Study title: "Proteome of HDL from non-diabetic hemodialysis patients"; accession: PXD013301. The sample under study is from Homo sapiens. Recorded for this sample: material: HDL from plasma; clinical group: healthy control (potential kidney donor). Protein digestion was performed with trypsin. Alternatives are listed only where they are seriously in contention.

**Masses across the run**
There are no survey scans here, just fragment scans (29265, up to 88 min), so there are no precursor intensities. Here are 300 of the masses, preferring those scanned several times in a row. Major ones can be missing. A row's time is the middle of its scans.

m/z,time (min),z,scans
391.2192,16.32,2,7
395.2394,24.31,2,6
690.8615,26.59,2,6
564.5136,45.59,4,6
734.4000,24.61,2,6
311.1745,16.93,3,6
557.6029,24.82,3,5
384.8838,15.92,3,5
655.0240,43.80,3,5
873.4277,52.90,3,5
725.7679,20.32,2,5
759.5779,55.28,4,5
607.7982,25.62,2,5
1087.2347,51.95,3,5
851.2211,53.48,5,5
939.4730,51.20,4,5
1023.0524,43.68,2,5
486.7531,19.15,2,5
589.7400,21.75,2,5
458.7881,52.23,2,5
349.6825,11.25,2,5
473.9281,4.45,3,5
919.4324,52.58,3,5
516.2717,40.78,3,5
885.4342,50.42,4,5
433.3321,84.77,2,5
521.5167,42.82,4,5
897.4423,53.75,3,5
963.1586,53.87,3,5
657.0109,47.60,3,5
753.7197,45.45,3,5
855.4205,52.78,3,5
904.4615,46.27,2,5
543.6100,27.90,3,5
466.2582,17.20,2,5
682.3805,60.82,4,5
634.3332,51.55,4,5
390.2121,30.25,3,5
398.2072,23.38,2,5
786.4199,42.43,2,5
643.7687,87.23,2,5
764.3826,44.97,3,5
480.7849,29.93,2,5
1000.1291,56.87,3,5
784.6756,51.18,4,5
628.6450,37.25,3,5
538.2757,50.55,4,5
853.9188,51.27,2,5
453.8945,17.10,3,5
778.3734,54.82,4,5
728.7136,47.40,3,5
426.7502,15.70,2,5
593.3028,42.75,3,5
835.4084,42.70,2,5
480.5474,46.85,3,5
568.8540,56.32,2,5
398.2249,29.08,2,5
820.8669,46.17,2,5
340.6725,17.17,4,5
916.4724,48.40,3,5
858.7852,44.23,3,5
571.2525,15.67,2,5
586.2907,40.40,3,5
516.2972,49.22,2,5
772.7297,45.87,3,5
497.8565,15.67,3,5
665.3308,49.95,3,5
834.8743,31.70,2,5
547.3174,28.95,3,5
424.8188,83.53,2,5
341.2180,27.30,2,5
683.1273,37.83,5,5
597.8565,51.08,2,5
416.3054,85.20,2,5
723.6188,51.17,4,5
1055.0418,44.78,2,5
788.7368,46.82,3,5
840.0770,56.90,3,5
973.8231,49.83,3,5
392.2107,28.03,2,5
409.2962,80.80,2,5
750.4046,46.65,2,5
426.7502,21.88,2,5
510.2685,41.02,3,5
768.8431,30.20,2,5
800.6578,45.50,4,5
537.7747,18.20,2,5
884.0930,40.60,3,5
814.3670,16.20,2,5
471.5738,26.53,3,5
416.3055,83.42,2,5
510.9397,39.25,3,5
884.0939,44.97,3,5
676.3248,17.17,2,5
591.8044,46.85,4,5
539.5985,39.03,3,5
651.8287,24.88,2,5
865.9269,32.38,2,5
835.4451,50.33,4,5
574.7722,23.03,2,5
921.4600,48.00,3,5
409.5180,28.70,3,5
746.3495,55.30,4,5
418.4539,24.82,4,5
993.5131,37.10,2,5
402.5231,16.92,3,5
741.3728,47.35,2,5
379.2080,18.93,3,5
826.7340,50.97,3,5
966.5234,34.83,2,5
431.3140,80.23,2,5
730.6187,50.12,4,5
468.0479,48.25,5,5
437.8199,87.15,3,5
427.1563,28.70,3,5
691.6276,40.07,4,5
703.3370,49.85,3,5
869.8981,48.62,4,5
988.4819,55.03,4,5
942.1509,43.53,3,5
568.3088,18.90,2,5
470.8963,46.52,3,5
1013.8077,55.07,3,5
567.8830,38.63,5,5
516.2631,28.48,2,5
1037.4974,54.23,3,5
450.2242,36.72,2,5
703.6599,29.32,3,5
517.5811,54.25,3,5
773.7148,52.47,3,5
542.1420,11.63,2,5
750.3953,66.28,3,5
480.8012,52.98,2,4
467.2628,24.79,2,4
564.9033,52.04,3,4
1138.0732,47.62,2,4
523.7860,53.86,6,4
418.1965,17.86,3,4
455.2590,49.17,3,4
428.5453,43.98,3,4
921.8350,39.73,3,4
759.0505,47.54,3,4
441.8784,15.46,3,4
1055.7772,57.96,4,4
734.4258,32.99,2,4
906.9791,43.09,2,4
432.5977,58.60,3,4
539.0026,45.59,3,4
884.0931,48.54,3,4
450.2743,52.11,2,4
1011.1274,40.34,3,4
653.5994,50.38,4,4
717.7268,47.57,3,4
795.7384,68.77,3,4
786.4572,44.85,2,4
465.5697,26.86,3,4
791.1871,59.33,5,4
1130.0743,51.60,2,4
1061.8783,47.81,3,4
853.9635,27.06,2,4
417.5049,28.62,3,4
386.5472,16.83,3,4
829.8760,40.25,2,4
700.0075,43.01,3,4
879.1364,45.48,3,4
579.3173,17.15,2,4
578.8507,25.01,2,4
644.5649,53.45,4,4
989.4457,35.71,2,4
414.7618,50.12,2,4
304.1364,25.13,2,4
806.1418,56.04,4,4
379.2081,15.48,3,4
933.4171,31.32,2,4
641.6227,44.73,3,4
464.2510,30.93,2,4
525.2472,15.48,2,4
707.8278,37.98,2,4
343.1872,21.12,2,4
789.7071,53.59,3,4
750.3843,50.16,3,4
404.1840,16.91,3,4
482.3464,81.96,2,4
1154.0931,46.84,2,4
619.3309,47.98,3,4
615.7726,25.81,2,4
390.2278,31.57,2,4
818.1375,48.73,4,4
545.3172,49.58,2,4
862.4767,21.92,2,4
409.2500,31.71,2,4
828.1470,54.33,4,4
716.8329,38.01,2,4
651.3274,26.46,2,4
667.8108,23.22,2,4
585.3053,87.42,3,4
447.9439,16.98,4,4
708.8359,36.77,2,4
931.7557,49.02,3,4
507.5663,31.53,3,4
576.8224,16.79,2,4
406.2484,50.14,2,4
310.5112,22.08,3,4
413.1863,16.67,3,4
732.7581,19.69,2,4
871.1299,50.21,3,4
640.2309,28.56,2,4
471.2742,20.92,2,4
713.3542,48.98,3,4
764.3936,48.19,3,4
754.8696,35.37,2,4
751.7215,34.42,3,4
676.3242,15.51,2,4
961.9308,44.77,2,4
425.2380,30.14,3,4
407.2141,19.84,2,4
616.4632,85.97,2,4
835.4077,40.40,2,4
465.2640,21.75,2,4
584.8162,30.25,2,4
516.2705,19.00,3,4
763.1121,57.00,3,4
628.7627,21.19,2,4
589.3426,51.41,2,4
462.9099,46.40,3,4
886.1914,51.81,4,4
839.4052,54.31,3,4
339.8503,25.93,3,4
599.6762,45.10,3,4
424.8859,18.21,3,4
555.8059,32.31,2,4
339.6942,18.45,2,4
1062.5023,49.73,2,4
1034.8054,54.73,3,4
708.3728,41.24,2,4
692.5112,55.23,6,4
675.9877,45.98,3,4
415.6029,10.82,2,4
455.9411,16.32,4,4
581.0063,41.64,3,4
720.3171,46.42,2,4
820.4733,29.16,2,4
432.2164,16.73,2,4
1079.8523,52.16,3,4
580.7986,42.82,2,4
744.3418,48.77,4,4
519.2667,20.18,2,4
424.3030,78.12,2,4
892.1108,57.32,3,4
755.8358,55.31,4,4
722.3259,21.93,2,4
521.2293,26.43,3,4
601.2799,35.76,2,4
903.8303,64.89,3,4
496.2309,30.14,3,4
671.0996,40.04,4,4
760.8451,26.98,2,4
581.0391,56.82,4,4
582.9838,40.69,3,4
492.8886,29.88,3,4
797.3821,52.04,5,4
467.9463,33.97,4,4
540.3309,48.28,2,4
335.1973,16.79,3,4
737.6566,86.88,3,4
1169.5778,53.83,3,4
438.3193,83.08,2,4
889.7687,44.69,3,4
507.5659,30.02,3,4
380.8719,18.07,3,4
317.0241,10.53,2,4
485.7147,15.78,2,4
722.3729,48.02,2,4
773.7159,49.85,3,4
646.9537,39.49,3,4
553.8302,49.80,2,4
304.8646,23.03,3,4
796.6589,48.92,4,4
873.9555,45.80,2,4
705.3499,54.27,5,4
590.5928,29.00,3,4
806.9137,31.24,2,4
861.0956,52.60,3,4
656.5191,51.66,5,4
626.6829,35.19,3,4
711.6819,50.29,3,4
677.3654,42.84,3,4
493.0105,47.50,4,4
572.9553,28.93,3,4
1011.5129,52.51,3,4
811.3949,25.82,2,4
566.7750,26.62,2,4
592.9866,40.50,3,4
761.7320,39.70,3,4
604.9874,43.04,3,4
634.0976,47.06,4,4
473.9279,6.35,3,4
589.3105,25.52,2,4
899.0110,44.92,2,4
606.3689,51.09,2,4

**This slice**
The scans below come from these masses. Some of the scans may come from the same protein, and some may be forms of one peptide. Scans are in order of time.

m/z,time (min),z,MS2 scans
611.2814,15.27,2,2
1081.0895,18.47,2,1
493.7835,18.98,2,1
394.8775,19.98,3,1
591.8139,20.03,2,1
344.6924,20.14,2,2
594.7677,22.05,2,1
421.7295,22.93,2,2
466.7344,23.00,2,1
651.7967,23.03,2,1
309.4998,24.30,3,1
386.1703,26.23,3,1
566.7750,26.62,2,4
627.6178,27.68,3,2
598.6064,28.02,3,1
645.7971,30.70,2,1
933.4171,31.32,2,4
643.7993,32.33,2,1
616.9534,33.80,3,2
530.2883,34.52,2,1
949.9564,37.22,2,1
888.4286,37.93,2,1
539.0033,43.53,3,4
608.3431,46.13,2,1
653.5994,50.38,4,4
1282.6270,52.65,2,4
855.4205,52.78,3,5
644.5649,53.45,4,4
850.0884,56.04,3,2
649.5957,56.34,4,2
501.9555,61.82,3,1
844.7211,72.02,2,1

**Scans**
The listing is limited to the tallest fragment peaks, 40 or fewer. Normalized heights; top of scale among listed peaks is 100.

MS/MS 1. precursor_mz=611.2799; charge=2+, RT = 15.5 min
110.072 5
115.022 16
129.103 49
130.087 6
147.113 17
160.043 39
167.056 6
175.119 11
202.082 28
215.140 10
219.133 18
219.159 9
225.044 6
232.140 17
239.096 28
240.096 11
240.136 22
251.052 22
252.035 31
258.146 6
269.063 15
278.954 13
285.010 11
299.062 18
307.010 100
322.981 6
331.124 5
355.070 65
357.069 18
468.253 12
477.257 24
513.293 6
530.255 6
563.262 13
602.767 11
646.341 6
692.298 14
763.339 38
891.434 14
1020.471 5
Annotation:
ion	m/z
y1	175.119
y2	232.140
y4	563.262
y5	692.298
y6	763.339
y7	891.434
y8	1020.471
b2	202.082
b3	331.124
b5	530.255
p-NH3++	602.767
Possible peptides: {"SNEKAEEW[Oxidation]GR": 0.75}

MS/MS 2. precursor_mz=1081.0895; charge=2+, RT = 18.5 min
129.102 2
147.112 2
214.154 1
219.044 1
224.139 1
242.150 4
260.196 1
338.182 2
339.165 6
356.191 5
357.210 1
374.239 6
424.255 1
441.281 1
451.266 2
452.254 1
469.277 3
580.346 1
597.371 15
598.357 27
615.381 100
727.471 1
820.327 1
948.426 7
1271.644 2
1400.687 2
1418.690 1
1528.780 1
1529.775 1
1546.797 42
Annotation:
ion	m/z
y1	147.112
y2	260.196
y6	615.381
b3	242.150
b4	356.191
b5	469.277
y1-H2O	129.102
y6-NH3	598.357
b3-H2O	224.139
b4-H2O	338.182
b4-NH3	339.165
b5-H2O	451.266
b5-NH3	452.254
b14-NH3	1528.780
a3	214.154
a5	441.281
internal KDI	357.210
b14-NH3 M+1	1529.775
Possible peptides: {"ALGNLGDIFIC[Carbamidomethyl]KKDINGAIK selected as M+1": 0.85}

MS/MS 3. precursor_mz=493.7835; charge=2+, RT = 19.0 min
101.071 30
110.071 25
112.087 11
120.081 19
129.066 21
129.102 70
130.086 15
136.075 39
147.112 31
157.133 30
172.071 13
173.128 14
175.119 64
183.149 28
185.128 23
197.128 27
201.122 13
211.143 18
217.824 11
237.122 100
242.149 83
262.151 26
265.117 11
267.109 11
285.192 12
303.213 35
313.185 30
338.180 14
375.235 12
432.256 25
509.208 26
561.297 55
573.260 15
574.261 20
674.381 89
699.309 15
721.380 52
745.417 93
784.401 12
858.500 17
Annotation:
ion	m/z
y1	175.119
y2	303.213
y3	432.256
y4	561.297
y5	674.381
y6	745.417
y7	858.500
b2	129.066
b3	242.149
b4	313.185
a2	101.071
a4	285.192
internal AL-CO	157.133
internal AL	185.128
immonium R-NH3	112.087
Possible peptides: {"GALALEEKR": 0.90}

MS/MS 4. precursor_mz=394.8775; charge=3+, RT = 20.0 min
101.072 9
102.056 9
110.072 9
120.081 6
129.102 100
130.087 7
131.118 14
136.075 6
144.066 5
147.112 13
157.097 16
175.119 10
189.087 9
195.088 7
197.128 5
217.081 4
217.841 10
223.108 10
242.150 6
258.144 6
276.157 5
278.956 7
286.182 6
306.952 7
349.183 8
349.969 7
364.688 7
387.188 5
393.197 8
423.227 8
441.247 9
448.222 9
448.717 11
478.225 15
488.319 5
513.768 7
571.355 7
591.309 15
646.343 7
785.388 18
Annotation:
ion	m/z
y1	175.119
y3	349.183
y4	478.225
y5	591.309
y6++	364.688
y7	785.388
y7++	393.197
y9++	513.768
b2	157.097
y8-H2O++	448.222
y8-NH3++	448.717
a2	129.102
internal ES-CO	189.087
internal GH	195.088
internal ES	217.081
internal LQ	242.150
immonium Q	101.072
immonium E	102.056
immonium H	110.072
Possible peptides: {"GVLQGHLESSR": 0.99}

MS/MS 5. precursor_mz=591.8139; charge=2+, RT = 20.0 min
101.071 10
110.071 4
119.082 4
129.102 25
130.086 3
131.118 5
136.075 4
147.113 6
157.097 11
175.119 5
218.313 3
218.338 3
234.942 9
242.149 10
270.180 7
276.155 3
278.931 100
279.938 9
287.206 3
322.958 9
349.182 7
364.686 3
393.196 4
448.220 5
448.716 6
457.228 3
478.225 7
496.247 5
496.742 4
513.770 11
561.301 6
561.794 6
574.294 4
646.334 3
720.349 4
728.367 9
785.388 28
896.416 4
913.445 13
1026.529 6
Same neutral mass as scan 4, at another charge and at about the same time. Recurring here: scan 4's b2, y1, y3, y4, y6++, y7, y7++ and y9++.
Annotation:
ion	m/z
y1	175.119
y3	349.182
y4	478.225
y6	728.367
y6++	364.686
y7	785.388
y7++	393.196
y8	913.445
y8++	457.228
y9	1026.529
y9++	513.770
b2	157.097
b3	270.180
y8-NH3	896.416
y8-H2O++	448.220
y8-NH3++	448.716
b10-NH3++	496.247
a2	129.102
internal LQ	242.149
immonium Q	101.071
immonium H	110.071
Possible peptides: {"GVLQGHLESSR": 0.99}

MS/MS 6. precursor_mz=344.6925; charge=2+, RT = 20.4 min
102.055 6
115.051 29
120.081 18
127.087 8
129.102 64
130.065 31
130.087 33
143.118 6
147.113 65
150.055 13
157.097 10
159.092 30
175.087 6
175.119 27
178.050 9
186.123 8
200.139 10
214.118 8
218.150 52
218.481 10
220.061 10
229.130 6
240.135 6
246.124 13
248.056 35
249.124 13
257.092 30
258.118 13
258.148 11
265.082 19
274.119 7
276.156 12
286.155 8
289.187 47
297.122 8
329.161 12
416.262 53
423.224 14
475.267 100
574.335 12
Annotation:
ion	m/z
y1	147.113
y2	218.150
y3	289.187
y4	475.267
y5	574.335
b2	115.051
b3	214.118
y1-H2O	129.102
y1-NH3	130.087
y2-H2O	200.139
a3	186.123
internal GV	157.097
internal VW	286.155
internal WAA	329.161
immonium W	159.092
Possible peptides: {"GGVWAAK": 0.98}

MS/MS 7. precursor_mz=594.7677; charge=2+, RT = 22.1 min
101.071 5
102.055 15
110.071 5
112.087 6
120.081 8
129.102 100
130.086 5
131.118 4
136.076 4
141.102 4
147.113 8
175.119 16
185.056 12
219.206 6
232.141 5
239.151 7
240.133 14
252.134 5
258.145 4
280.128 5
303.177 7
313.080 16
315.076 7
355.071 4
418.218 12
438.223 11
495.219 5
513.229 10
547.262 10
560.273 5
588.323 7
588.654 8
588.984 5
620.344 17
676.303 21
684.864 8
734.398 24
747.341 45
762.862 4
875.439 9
Annotation:
ion	m/z
y1	175.119
y2	232.141
y3	418.218
y4	547.262
y5	676.303
y6	747.341
y7	875.439
y7++	438.223
b2	185.056
b5	513.229
b5-H2O	495.219
immonium E	102.055
immonium R-NH3	112.087
Possible peptides: {"SN[Ammonia-loss]EKAEEWGR": 0.75}

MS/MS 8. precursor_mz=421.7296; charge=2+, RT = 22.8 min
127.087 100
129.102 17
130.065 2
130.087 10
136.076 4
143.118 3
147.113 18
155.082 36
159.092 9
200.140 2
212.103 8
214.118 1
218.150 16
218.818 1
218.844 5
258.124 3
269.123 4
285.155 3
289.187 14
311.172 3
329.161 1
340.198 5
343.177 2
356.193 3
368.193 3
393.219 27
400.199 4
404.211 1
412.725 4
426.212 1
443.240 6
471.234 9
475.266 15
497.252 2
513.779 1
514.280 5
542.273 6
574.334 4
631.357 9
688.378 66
Compared with scan 6, this peptide measures about 154.07 Da heavier. Recurring here: scan 6's y1, y2, y3, y4 and y5. Shifted by that mass: that scan's b2 to 269.123 (b4 here), b3 to 368.193 (b5 here).
Annotation:
ion	m/z
y1	147.113
y2	218.150
y3	289.187
y4	475.266
y5	574.334
y6	631.357
y7	688.378
y8++	393.219
b2	155.082
b3	212.103
b4	269.123
b5	368.193
y1-H2O	129.102
y1-NH3	130.087
y2-H2O	200.140
a2	127.087
a5	340.198
p-H2O++	412.725
internal GGV	214.118
internal WA	258.124
internal PGGV	311.172
internal WAA	329.161
internal GVW	343.177
internal GGVW	400.199
internal PGGVW	497.252
immonium W	159.092
Possible peptides: {"GPGGVWAAK": 0.99}

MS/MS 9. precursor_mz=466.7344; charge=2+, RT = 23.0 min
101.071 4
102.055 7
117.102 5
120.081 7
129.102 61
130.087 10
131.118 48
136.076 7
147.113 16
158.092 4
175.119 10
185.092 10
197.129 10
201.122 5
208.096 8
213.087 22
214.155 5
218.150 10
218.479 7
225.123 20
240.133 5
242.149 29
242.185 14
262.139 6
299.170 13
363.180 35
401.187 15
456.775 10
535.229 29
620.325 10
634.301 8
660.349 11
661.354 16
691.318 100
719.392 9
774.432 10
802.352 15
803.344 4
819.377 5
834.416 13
Annotation:
ion	m/z
y1	175.119
y3	363.180
y5	535.229
y6	634.301
y7	691.318
y8	819.377
b2	242.149
b3	299.170
y1-NH3	158.092
y8-NH3	802.352
y8-H2O++	401.187
b2-NH3	225.123
a2	214.155
immonium Q	101.071
Possible peptides: {"LQGVGDMGR": 0.99}

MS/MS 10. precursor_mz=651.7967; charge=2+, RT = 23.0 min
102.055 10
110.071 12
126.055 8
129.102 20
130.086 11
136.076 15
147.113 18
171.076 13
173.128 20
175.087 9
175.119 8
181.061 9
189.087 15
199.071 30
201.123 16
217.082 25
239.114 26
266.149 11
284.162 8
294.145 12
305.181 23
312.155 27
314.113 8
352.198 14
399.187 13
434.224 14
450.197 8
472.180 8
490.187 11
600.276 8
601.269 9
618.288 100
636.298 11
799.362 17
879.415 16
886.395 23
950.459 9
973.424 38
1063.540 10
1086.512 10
Annotation:
ion	m/z
y1	147.113
y3	305.181
y4	434.224
y5	636.298
y6	799.362
y7	886.395
y8	973.424
y9	1086.512
b2	217.082
y1-H2O	129.102
y1-NH3	130.086
y2-NH3	201.123
y5-H2O	618.288
b2-H2O	199.071
b3-H2O	312.155
b4-H2O	399.187
a1	102.055
a2	189.087
immonium Y	136.076
Possible peptides: {"ESLSSYW[Oxidation]ESAK": 0.90}

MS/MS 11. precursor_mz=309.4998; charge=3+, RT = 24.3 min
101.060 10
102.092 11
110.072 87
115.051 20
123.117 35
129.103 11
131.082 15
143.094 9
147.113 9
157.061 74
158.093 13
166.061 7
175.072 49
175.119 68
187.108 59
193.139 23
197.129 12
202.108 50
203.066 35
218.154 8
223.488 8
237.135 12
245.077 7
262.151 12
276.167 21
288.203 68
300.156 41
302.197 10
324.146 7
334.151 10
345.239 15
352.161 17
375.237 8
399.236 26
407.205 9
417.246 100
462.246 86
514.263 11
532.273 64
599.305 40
Annotation:
ion	m/z
y1	175.119
y2	276.167
y3	462.246
y4	599.305
y4++	300.156
y6++	407.205
y1-NH3	158.093
internal DVH	352.161
immonium H	110.072
Possible peptides: {"IDVHWTR": 0.99}

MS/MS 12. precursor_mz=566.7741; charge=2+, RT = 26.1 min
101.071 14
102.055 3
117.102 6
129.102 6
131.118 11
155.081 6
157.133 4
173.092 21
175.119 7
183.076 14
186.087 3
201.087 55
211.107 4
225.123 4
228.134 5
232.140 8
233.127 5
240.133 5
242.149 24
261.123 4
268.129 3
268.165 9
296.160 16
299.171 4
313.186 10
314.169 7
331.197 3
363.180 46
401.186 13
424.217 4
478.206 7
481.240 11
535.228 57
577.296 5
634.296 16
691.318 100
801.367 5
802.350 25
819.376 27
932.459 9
Relative to scan 9, this peptide measures about 200.08 Da heavier. Recurring here: scan 9's y1, y3, y5, y6, y7 and y8.
Annotation:
ion	m/z
y1	175.119
y2	232.140
y3	363.180
y4	478.206
y5	535.228
y6	634.296
y7	691.318
y8	819.376
y9	932.459
b2	201.087
b3	314.169
y8-H2O	801.367
y8-NH3	802.350
y8-H2O++	401.186
b2-H2O	183.076
b3-H2O	296.160
b4-H2O	424.217
b5-H2O	481.240
a1	102.055
a2	173.092
internal QG	186.087
internal LQ	242.149
internal LQG	299.171
internal ALQ	313.186
immonium Q	101.071
Possible peptides: {"EALQGVGDMGR": 0.99}

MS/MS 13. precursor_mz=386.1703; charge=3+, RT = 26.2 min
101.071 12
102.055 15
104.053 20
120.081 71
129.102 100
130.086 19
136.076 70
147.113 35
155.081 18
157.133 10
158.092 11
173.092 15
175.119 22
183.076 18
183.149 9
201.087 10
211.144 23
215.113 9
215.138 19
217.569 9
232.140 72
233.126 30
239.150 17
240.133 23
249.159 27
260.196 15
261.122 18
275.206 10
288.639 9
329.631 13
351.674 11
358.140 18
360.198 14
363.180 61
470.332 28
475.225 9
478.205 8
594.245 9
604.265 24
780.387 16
Against scan 12, the neutral mass is about 23.96 Da heavier. Recurring here: scan 12's b2, y1, y2 and y3.
Annotation:
ion	m/z
y1	175.119
y2	232.140
y3	363.180
y6++	329.631
y7++	358.140
b2	201.087
y1-NH3	158.092
y2-NH3	215.113
b2-H2O	183.076
a1	102.055
a2	173.092
immonium Q	101.071
immonium M	104.053
Possible peptides: {"EALQGVGDMGR with an aluminium ion in place of three protons (+23.958 Da) (unlocalised)": 0.90}

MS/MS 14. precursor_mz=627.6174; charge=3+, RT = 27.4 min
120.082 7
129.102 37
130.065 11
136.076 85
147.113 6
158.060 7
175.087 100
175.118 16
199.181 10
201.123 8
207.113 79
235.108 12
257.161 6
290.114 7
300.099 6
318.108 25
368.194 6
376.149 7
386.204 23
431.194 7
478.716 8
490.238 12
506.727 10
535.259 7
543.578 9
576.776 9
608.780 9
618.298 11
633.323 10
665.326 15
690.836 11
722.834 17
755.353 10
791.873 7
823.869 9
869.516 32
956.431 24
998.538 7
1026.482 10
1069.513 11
Annotation:
ion	m/z
y1	175.118
y4	490.238
y5	618.298
y6	755.353
y8	956.431
y8++	478.716
y9	1069.513
y9++	535.259
y10++	608.780
y11++	665.326
y12++	722.834
y13++	823.869
b2	235.108
y10-CH4SO++	576.776
y11-CH4SO++	633.323
y12-CH4SO++	690.836
y13-CH4SO++	791.873
a2	207.113
internal IS	201.123
internal W[Oxidation]D-CO	290.114
internal W[Oxidation]D	318.108
internal W[Oxidation]DI	431.194
immonium Y	136.076
Possible peptides: {"AYW[Oxidation]DIM[Oxidation]ISNHQNSNR": 0.90}

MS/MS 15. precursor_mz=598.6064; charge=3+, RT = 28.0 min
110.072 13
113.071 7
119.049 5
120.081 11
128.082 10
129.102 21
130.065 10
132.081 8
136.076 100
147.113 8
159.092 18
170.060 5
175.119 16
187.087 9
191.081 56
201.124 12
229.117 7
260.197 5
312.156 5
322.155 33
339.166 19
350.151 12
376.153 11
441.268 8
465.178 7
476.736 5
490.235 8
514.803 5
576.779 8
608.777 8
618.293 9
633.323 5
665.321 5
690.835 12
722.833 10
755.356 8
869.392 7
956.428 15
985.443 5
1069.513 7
Against scan 14, the neutral mass is about 87.03 Da lighter. Recurring here: that scan's y4, y5, y6, y8, y9, y10++, y11++ and y12++.
Annotation:
ion	m/z
y1	175.119
y4	490.235
y5	618.293
y6	755.356
y7	869.392
y8	956.428
y9	1069.513
y10++	608.777
y11++	665.321
y12++	722.833
b2	350.151
b3	465.178
y10-CH4SO++	576.779
y11-CH4SO++	633.323
y12-CH4SO++	690.835
a2	322.155
internal IS	201.124
internal DI	229.117
internal DIM[Oxidation]	376.153
immonium H	110.072
immonium Y	136.076
immonium W	159.092
Possible peptides: {"YWDIM[Oxidation]ISNHQNSNR": 0.99}

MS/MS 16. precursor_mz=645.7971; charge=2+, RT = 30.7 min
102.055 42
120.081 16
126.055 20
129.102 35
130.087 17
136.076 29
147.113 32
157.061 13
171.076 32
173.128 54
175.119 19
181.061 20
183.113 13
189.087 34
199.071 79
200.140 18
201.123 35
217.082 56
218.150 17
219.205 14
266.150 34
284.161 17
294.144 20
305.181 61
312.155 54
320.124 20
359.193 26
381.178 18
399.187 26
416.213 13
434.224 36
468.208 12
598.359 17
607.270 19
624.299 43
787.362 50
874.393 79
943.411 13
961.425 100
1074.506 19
Compared with scan 10, the neutral mass is about 12.00 Da lighter. The peaks in common include scan 10's b2, y1, y3 and y4. Moved by the same mass: scan 10's y5 to 624.299, y6 to 787.362, y7 to 874.393, y8 to 961.425, y9 to 1074.506.
Annotation:
ion	m/z
y1	147.113
y2	218.150
y3	305.181
y4	434.224
y5	624.299
y6	787.362
y7	874.393
y8	961.425
y9	1074.506
b2	217.082
y1-H2O	129.102
y1-NH3	130.087
y2-H2O	200.140
y2-NH3	201.123
y4-H2O	416.213
y5-NH3	607.270
y8-H2O	943.411
b2-H2O	199.071
b3-H2O	312.155
b4-H2O	399.187
a1	102.055
a2	189.087
internal W[Trp->Kynurenin]E	320.124
immonium Y	136.076
Possible peptides: {"ESLSSYW[Trp->Kynurenin]ESAK": 0.90}

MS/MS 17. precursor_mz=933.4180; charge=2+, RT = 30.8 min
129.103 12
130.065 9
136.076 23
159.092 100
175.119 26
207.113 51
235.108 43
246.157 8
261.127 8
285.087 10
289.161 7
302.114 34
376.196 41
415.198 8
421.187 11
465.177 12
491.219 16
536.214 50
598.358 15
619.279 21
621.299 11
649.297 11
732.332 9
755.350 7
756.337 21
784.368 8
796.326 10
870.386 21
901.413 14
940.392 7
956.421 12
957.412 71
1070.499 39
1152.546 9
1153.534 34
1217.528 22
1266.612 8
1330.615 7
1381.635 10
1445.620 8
Annotation:
ion	m/z
y1	175.119
y2	289.161
y3	376.196
y4	491.219
y5	619.279
y6	756.337
y7	870.386
y8	957.412
y9	1070.499
y10	1217.528
y11	1330.615
b2	235.108
b3	421.187
b4	536.214
b5	649.297
b6	796.326
y8-NH3	940.392
y10-CH4SO	1153.534
y11-CH4SO	1266.612
y12-CH4SO	1381.635
b6-CH4SO	732.332
a2	207.113
a5	621.299
p-CH4SO++	901.413
internal IM[Oxidation]	261.127
internal WD	302.114
internal WDI	415.198
internal YWD	465.177
immonium Y	136.076
immonium W	159.092
Possible peptides: {"AYWDIM[Oxidation]ISNHQN[Deamidated]SNR": 0.98}

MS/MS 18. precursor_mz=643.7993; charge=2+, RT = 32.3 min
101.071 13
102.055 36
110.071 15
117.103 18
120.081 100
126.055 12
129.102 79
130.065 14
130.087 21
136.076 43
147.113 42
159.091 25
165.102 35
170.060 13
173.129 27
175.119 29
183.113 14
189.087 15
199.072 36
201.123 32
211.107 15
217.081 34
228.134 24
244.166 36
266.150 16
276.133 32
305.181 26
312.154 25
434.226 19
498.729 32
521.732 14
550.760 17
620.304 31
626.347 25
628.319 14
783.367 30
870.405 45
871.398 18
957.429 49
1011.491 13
Compared with scan 16, the neutral mass is about 4.00 Da lighter. Shared peaks include scan 16's b2, y1, y3 and y4. Moved by the same mass: scan 16's y5 to 620.304, y6 to 783.367, y7 to 870.405, y8 to 957.429.
Annotation:
ion	m/z
y1	147.113
y3	305.181
y4	434.226
y5	620.304
y6	783.367
y7	870.405
y8	957.429
b2	217.081
y1-H2O	129.102
y1-NH3	130.087
y2-NH3	201.123
b2-H2O	199.072
b3-H2O	312.154
a1	102.055
a2	189.087
immonium Y	136.076
immonium W	159.091
Possible peptides: {"ESLSSYWESAK": 0.99}

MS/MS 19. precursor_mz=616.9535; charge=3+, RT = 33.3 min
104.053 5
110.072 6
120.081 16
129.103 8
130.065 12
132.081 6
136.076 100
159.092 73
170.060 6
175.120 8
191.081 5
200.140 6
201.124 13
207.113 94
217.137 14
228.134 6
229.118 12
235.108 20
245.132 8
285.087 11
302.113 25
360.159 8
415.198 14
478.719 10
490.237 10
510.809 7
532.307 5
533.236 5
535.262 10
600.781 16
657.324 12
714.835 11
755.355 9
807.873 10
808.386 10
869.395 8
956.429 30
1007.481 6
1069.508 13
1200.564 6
Relative to scan 14, this peptide measures about 31.99 Da lighter. Shared peaks include that scan's b2, y1, y4, y6, y8, y8++, y9 and y9++. Shifted by that mass, divided by the ion's charge: that scan's y13++ to 807.873.
Annotation:
ion	m/z
y1	175.120
y4	490.237
y6	755.355
y7	869.395
y8	956.429
y8++	478.719
y9	1069.508
y9++	535.262
y10	1200.564
y10++	600.781
y11++	657.324
y12++	714.835
y13++	807.873
b2	235.108
a2	207.113
internal IS	201.124
internal IM-CO	217.137
internal DI	229.118
internal IM	245.132
internal WD	302.113
internal DIM	360.159
internal WDI	415.198
immonium M	104.053
immonium H	110.072
immonium Y	136.076
immonium W	159.092
Possible peptides: {"AYWDIMISNHQNSNR": 0.99}

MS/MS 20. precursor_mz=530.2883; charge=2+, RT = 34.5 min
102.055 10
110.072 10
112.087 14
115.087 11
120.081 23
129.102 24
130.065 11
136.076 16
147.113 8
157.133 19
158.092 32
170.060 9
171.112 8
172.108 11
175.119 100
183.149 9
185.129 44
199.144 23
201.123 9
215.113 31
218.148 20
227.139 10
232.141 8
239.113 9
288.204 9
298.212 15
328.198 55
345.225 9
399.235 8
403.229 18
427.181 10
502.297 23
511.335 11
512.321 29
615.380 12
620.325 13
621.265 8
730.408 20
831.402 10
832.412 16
Annotation:
ion	m/z
y1	175.119
y3	403.229
y4	502.297
y5	615.380
y6	730.408
y1-NH3	158.092
b4-H2O	427.181
a1	102.055
immonium R-NH3	112.087
Possible peptides: {"ESIDLVLDR": 0.99}

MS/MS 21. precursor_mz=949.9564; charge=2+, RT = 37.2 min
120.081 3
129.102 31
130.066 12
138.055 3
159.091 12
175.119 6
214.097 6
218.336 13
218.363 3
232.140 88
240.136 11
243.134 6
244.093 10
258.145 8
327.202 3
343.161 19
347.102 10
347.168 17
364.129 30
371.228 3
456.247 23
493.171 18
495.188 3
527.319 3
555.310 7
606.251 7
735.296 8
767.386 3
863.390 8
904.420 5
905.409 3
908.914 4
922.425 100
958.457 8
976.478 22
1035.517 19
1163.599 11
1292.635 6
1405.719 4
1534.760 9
Annotation:
ion	m/z
y1	175.119
y8	922.425
y9	1035.517
b2	258.145
b7	863.390
b8	976.478
y8-H2O	904.420
b2-H2O	240.136
b8-H2O	958.457
immonium F	120.081
Possible peptides: {"KEDFNQTLTSNEQTSR selected as M+1": 0.75}

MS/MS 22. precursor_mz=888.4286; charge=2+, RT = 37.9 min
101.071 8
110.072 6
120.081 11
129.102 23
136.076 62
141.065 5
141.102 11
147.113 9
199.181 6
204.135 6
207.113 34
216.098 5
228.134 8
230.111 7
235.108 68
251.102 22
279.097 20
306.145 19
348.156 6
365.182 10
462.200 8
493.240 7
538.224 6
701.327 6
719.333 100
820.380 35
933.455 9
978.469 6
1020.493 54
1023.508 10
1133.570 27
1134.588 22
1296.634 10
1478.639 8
Annotation:
ion	m/z
y1	147.113
y2	365.182
y3	493.240
y5	719.333
y6	820.380
y7	933.455
y8	1020.493
y9	1133.570
y10	1296.634
b2	235.108
b3	306.145
y1-H2O	129.102
y2-NH3	348.156
y5-H2O	701.327
b5-H2O	462.200
a2	207.113
internal AAS	230.111
internal SY	251.102
immonium Q	101.071
immonium Y	136.076
Possible peptides: {"YAASSYLSLTPEQW[Dioxidation]K": 0.90}

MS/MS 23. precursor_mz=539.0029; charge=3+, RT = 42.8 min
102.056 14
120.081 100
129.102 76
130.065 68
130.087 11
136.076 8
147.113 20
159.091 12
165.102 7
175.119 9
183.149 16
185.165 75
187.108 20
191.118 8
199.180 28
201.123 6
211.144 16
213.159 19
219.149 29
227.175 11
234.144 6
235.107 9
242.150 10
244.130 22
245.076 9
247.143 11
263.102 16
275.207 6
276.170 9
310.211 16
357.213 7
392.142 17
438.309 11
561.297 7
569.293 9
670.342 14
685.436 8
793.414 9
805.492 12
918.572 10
Annotation:
ion	m/z
y1	147.113
y2	275.207
y7	805.492
y8	918.572
b2	213.159
b4	357.213
y1-H2O	129.102
y1-NH3	130.087
a2	185.165
internal SGV	244.130
immonium F	120.081
Possible peptides: {"VISGVLQLGNIVFKK": 0.90}

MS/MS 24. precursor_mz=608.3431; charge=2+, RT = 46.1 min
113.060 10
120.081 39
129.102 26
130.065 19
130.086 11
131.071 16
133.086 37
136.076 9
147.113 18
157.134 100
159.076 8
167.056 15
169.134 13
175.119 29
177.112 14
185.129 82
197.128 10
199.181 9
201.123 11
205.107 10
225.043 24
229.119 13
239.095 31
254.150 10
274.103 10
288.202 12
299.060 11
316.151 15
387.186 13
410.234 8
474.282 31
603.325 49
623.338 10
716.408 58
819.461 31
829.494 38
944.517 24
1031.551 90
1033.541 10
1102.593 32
Annotation:
ion	m/z
y1	175.119
y2	288.202
y3	474.282
y4	603.325
y5	716.408
y6	829.494
y7	944.517
y8	1031.551
y9	1102.593
b2	185.129
b4	387.186
b3-H2O	254.150
a2	157.134
internal AS	159.076
internal DL-CO	201.123
internal DL	229.119
internal ASD	274.103
internal SDL	316.151
Possible peptides: {"LASDLLEWIR": 0.99}

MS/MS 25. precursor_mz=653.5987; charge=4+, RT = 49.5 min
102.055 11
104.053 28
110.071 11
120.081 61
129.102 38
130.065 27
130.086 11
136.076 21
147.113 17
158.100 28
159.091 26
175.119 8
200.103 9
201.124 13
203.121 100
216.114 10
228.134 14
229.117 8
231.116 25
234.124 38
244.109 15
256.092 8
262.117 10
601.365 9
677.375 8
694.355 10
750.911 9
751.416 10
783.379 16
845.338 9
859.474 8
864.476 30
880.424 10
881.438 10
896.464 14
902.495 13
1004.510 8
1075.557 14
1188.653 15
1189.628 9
Annotation:
ion	m/z
y1	147.113
b7	783.379
b8	896.464
y1-H2O	129.102
y1-NH3	130.086
immonium E	102.055
immonium M	104.053
immonium H	110.071
immonium F	120.081
Possible peptides: {"VIHDNFGIVEGLM[Oxidation]TTVHAITATQK": 0.40, "NFVASHIANILNSEELDIQDLKK": 0.20}

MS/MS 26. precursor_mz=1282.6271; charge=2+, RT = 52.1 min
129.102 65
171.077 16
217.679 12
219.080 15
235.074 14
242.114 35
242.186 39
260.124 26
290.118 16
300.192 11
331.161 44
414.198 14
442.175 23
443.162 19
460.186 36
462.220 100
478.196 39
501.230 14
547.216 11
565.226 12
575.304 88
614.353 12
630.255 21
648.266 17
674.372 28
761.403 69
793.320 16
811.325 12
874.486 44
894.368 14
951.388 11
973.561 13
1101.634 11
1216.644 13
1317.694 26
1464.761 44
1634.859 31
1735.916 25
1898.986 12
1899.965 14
Annotation:
ion	m/z
y4	462.220
y5	575.304
y6	674.372
y7	761.403
y8	874.486
y9	973.561
y11	1216.644
y12	1317.694
y13	1464.761
y15	1634.859
y16	1735.916
y17	1898.986
b3	260.124
b4	331.161
b5	478.196
b6	565.226
b2-H2O	171.077
b3-H2O	242.114
b5-CH4SO	414.198
b5-H2O	460.186
b6-CH4SO	501.230
b6-H2O	547.216
b7-H2O	648.266
b8-H2O	811.325
internal AM[Oxidation]	219.080
internal M[Oxidation]S	235.074
internal LK	242.186
internal AAM[Oxidation]	290.118
internal VLS	300.192
Possible peptides: {"STAAM[Oxidation]STYTGIFTDQVLSVLKGEE": 0.99}

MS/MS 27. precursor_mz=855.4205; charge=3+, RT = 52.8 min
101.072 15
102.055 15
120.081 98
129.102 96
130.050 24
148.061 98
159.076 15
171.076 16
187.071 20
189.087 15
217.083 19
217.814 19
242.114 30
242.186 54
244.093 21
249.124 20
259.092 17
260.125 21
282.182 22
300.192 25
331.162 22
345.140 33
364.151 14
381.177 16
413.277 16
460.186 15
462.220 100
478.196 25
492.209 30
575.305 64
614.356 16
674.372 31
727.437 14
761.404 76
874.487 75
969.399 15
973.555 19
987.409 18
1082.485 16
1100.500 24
The same neutral mass as scan 26, in a different charge state. Recurring here: that scan's b4, b5, y4, y5, y6, y7, y8 and y9.
Annotation:
ion	m/z
y1	148.061
y4	462.220
y5	575.305
y6	674.372
y7	761.404
y8	874.487
y9	973.555
b2	189.087
b3	260.125
b4	331.162
b5	478.196
b10	987.409
b11	1100.500
y1-H2O	130.050
y2-H2O	259.092
b2-H2O	171.076
b3-H2O	242.114
b5-H2O	460.186
b10-H2O	969.399
b11-H2O	1082.485
internal TG	159.076
internal GE	187.071
internal TD	217.083
internal LK	242.186
internal DQ	244.093
internal FT	249.124
internal VLS-H2O	282.182
internal VLS	300.192
internal TDQ	345.140
internal FTD	364.151
internal LSVL	413.277
internal FTDQ	492.209
immonium Q	101.072
immonium E	102.055
immonium F	120.081
Possible peptides: {"STAAM[Oxidation]STYTGIFTDQVLSVLKGEE": 0.99}

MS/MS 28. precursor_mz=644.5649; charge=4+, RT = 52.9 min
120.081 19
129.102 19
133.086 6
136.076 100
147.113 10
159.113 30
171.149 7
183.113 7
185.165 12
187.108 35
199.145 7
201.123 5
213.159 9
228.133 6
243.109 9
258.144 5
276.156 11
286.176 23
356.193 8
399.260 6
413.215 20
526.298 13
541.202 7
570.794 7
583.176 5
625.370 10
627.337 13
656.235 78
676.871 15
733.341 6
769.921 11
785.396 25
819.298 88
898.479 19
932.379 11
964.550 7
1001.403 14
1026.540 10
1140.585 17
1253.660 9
Annotation: nothing assigned
Possible peptides: unknown

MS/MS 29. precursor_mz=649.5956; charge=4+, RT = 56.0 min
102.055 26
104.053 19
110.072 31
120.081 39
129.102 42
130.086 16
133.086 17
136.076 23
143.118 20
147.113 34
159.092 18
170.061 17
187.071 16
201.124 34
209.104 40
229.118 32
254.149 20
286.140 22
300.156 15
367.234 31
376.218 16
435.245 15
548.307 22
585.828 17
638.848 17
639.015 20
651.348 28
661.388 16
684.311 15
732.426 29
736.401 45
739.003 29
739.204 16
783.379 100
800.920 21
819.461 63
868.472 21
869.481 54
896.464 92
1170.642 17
Annotation:
ion	m/z
y1	147.113
y3	376.218
y5	548.307
y6	661.388
y7	732.426
y8	869.481
y8++	435.245
y11	1170.642
y11++	585.828
y12++	651.348
y14++	736.401
y15++	800.920
b7	783.379
b8	896.464
y1-H2O	129.102
y1-NH3	130.086
a8	868.472
internal EG	187.071
internal TV	201.124
internal HA	209.104
internal VE	229.118
internal VEG	286.140
internal EGL	300.156
immonium E	102.055
immonium M	104.053
immonium H	110.072
immonium F	120.081
Possible peptides: {"VIHDNFGIVEGLMTTVHAITATQK": 0.99}

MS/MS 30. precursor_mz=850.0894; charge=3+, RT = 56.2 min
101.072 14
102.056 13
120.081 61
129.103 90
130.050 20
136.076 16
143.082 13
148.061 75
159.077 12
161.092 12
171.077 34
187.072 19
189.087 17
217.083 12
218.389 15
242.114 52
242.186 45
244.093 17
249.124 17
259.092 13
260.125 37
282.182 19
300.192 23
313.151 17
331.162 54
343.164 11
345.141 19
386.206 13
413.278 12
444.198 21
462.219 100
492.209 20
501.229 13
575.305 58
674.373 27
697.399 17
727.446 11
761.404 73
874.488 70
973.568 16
Compared with scan 26, this peptide measures about 15.99 Da lighter. Recurring here: scan 26's b3, b4, y4, y5, y6, y7 and y8.
Annotation:
ion	m/z
y1	148.061
y4	462.219
y5	575.305
y6	674.373
y7	761.404
y8	874.488
b2	189.087
b3	260.125
b4	331.162
y1-H2O	130.050
y2-H2O	259.092
b2-H2O	171.077
b3-H2O	242.114
b4-H2O	313.151
a2	161.092
internal AA	143.082
internal TG	159.077
internal GE	187.072
internal TD	217.083
internal LK	242.186
internal DQ	244.093
internal FT	249.124
internal VLS-H2O	282.182
internal VLS	300.192
internal DQV	343.164
internal TDQ	345.141
internal LSVL	413.278
internal FTDQ	492.209
immonium Q	101.072
immonium E	102.056
immonium F	120.081
immonium Y	136.076
Possible peptides: {"STAAMSTYTGIFTDQVLSVLKGEE": 0.90}

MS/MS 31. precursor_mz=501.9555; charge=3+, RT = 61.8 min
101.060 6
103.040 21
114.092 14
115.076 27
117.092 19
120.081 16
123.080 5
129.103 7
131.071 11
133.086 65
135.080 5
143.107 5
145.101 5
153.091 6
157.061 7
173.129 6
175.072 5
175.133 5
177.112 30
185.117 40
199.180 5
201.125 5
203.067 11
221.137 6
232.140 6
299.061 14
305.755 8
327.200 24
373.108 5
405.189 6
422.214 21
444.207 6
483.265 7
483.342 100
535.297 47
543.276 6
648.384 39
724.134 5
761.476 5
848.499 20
Annotation:
ion	m/z
y2	232.140
y3	422.214
y4	535.297
y5	648.384
y6	761.476
y7	848.499
b2	203.067
b5	444.207
b6	543.276
y3-NH3	405.189
a2	175.072
Possible peptides: {"SDLGAVISLLLW[Trp->Kynurenin]GR": 0.90}

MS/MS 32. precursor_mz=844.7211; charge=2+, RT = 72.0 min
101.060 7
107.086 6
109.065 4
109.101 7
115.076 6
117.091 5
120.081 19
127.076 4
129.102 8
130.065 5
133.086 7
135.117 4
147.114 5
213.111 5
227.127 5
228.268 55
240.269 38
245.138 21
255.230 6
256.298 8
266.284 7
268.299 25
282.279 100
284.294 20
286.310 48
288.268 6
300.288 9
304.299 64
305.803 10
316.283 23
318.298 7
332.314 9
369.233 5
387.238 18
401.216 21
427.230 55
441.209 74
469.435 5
Annotation: nothing assigned
Possible peptides: no reliable match

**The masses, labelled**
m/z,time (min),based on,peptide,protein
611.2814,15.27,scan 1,SNEKAEEW[Oxidation]GR (uncertain),"SAA4, if the peptide is right"
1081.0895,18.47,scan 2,ALGNLGDIFIC[Carbamidomethyl]KKDINGAIK selected as M+1,-
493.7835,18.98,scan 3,GALALEEKR,-
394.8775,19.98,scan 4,GVLQGHLESSR,GP1BA
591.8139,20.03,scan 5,GVLQGHLESSR,GP1BA
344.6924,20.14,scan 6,GGVWAAK,SAA4
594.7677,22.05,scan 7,SN[Ammonia-loss]EKAEEWGR (uncertain),"SAA4, if the peptide is right"
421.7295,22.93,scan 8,GPGGVWAAK,SAA4
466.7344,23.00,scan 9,LQGVGDMGR,SAA4
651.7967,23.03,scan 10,ESLSSYW[Oxidation]ESAK,APOC2
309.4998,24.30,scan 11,IDVHWTR,AZGP1
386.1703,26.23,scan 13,"EALQGVGDMGR, carrying an aluminium ion in place of three protons (+23.958 Da) at an undetermined site",SAA4
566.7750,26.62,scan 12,EALQGVGDMGR,SAA4
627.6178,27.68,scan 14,AYW[Oxidation]DIM[Oxidation]ISNHQNSNR,SAA4
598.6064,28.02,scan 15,YWDIM[Oxidation]ISNHQNSNR,SAA4
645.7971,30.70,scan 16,ESLSSYW[Trp->Kynurenin]ESAK,APOC2
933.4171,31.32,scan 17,AYWDIM[Oxidation]ISNHQN[Deamidated]SNR,SAA4
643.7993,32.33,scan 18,ESLSSYWESAK,APOC2
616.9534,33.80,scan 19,AYWDIMISNHQNSNR,SAA4
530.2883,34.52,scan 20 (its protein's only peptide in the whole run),ESIDLVLDR,TUBA8 (rests on one peptide)
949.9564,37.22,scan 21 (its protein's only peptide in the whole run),KEDFNQTLTSNEQTSR selected as M+1 (uncertain),"TMEM26, if the peptide is right (rests on one peptide)"
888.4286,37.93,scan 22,YAASSYLSLTPEQW[Dioxidation]K,IGLC2 (or a close relative)
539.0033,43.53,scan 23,VISGVLQLGNIVFKK,MYH9
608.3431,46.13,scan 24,LASDLLEWIR,ACTN1 (or a close relative)
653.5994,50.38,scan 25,VIHDNFGIVEGLM[Oxidation]TTVHAITATQK (only a guess),"GAPDH, if the peptide is right"
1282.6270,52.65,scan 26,STAAM[Oxidation]STYTGIFTDQVLSVLKGEE,APOC2
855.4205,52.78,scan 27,STAAM[Oxidation]STYTGIFTDQVLSVLKGEE,APOC2
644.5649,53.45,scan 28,unknown,-
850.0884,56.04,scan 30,STAAMSTYTGIFTDQVLSVLKGEE,APOC2
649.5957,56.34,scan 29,VIHDNFGIVEGLMTTVHAITATQK,GAPDH
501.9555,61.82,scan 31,SDLGAVISLLLW[Trp->Kynurenin]GR,HPR
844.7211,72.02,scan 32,unknown,-

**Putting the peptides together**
- Scans 6, 8, 9, 12, 13, 14, 15, 17 and 19: 6 peptides of Serum amyloid A-4 protein (SAA4, P35542). These scans cover residues 27-52 and 66-74 of its 130 residues. Scans 1 and 7 may belong here too.
- Scans 10, 16, 18, 26, 27 and 30: 2 peptides of Apolipoprotein C-II (APOC2, P02655). These scans cover residues 42-52 and 78-101 of its 101 residues.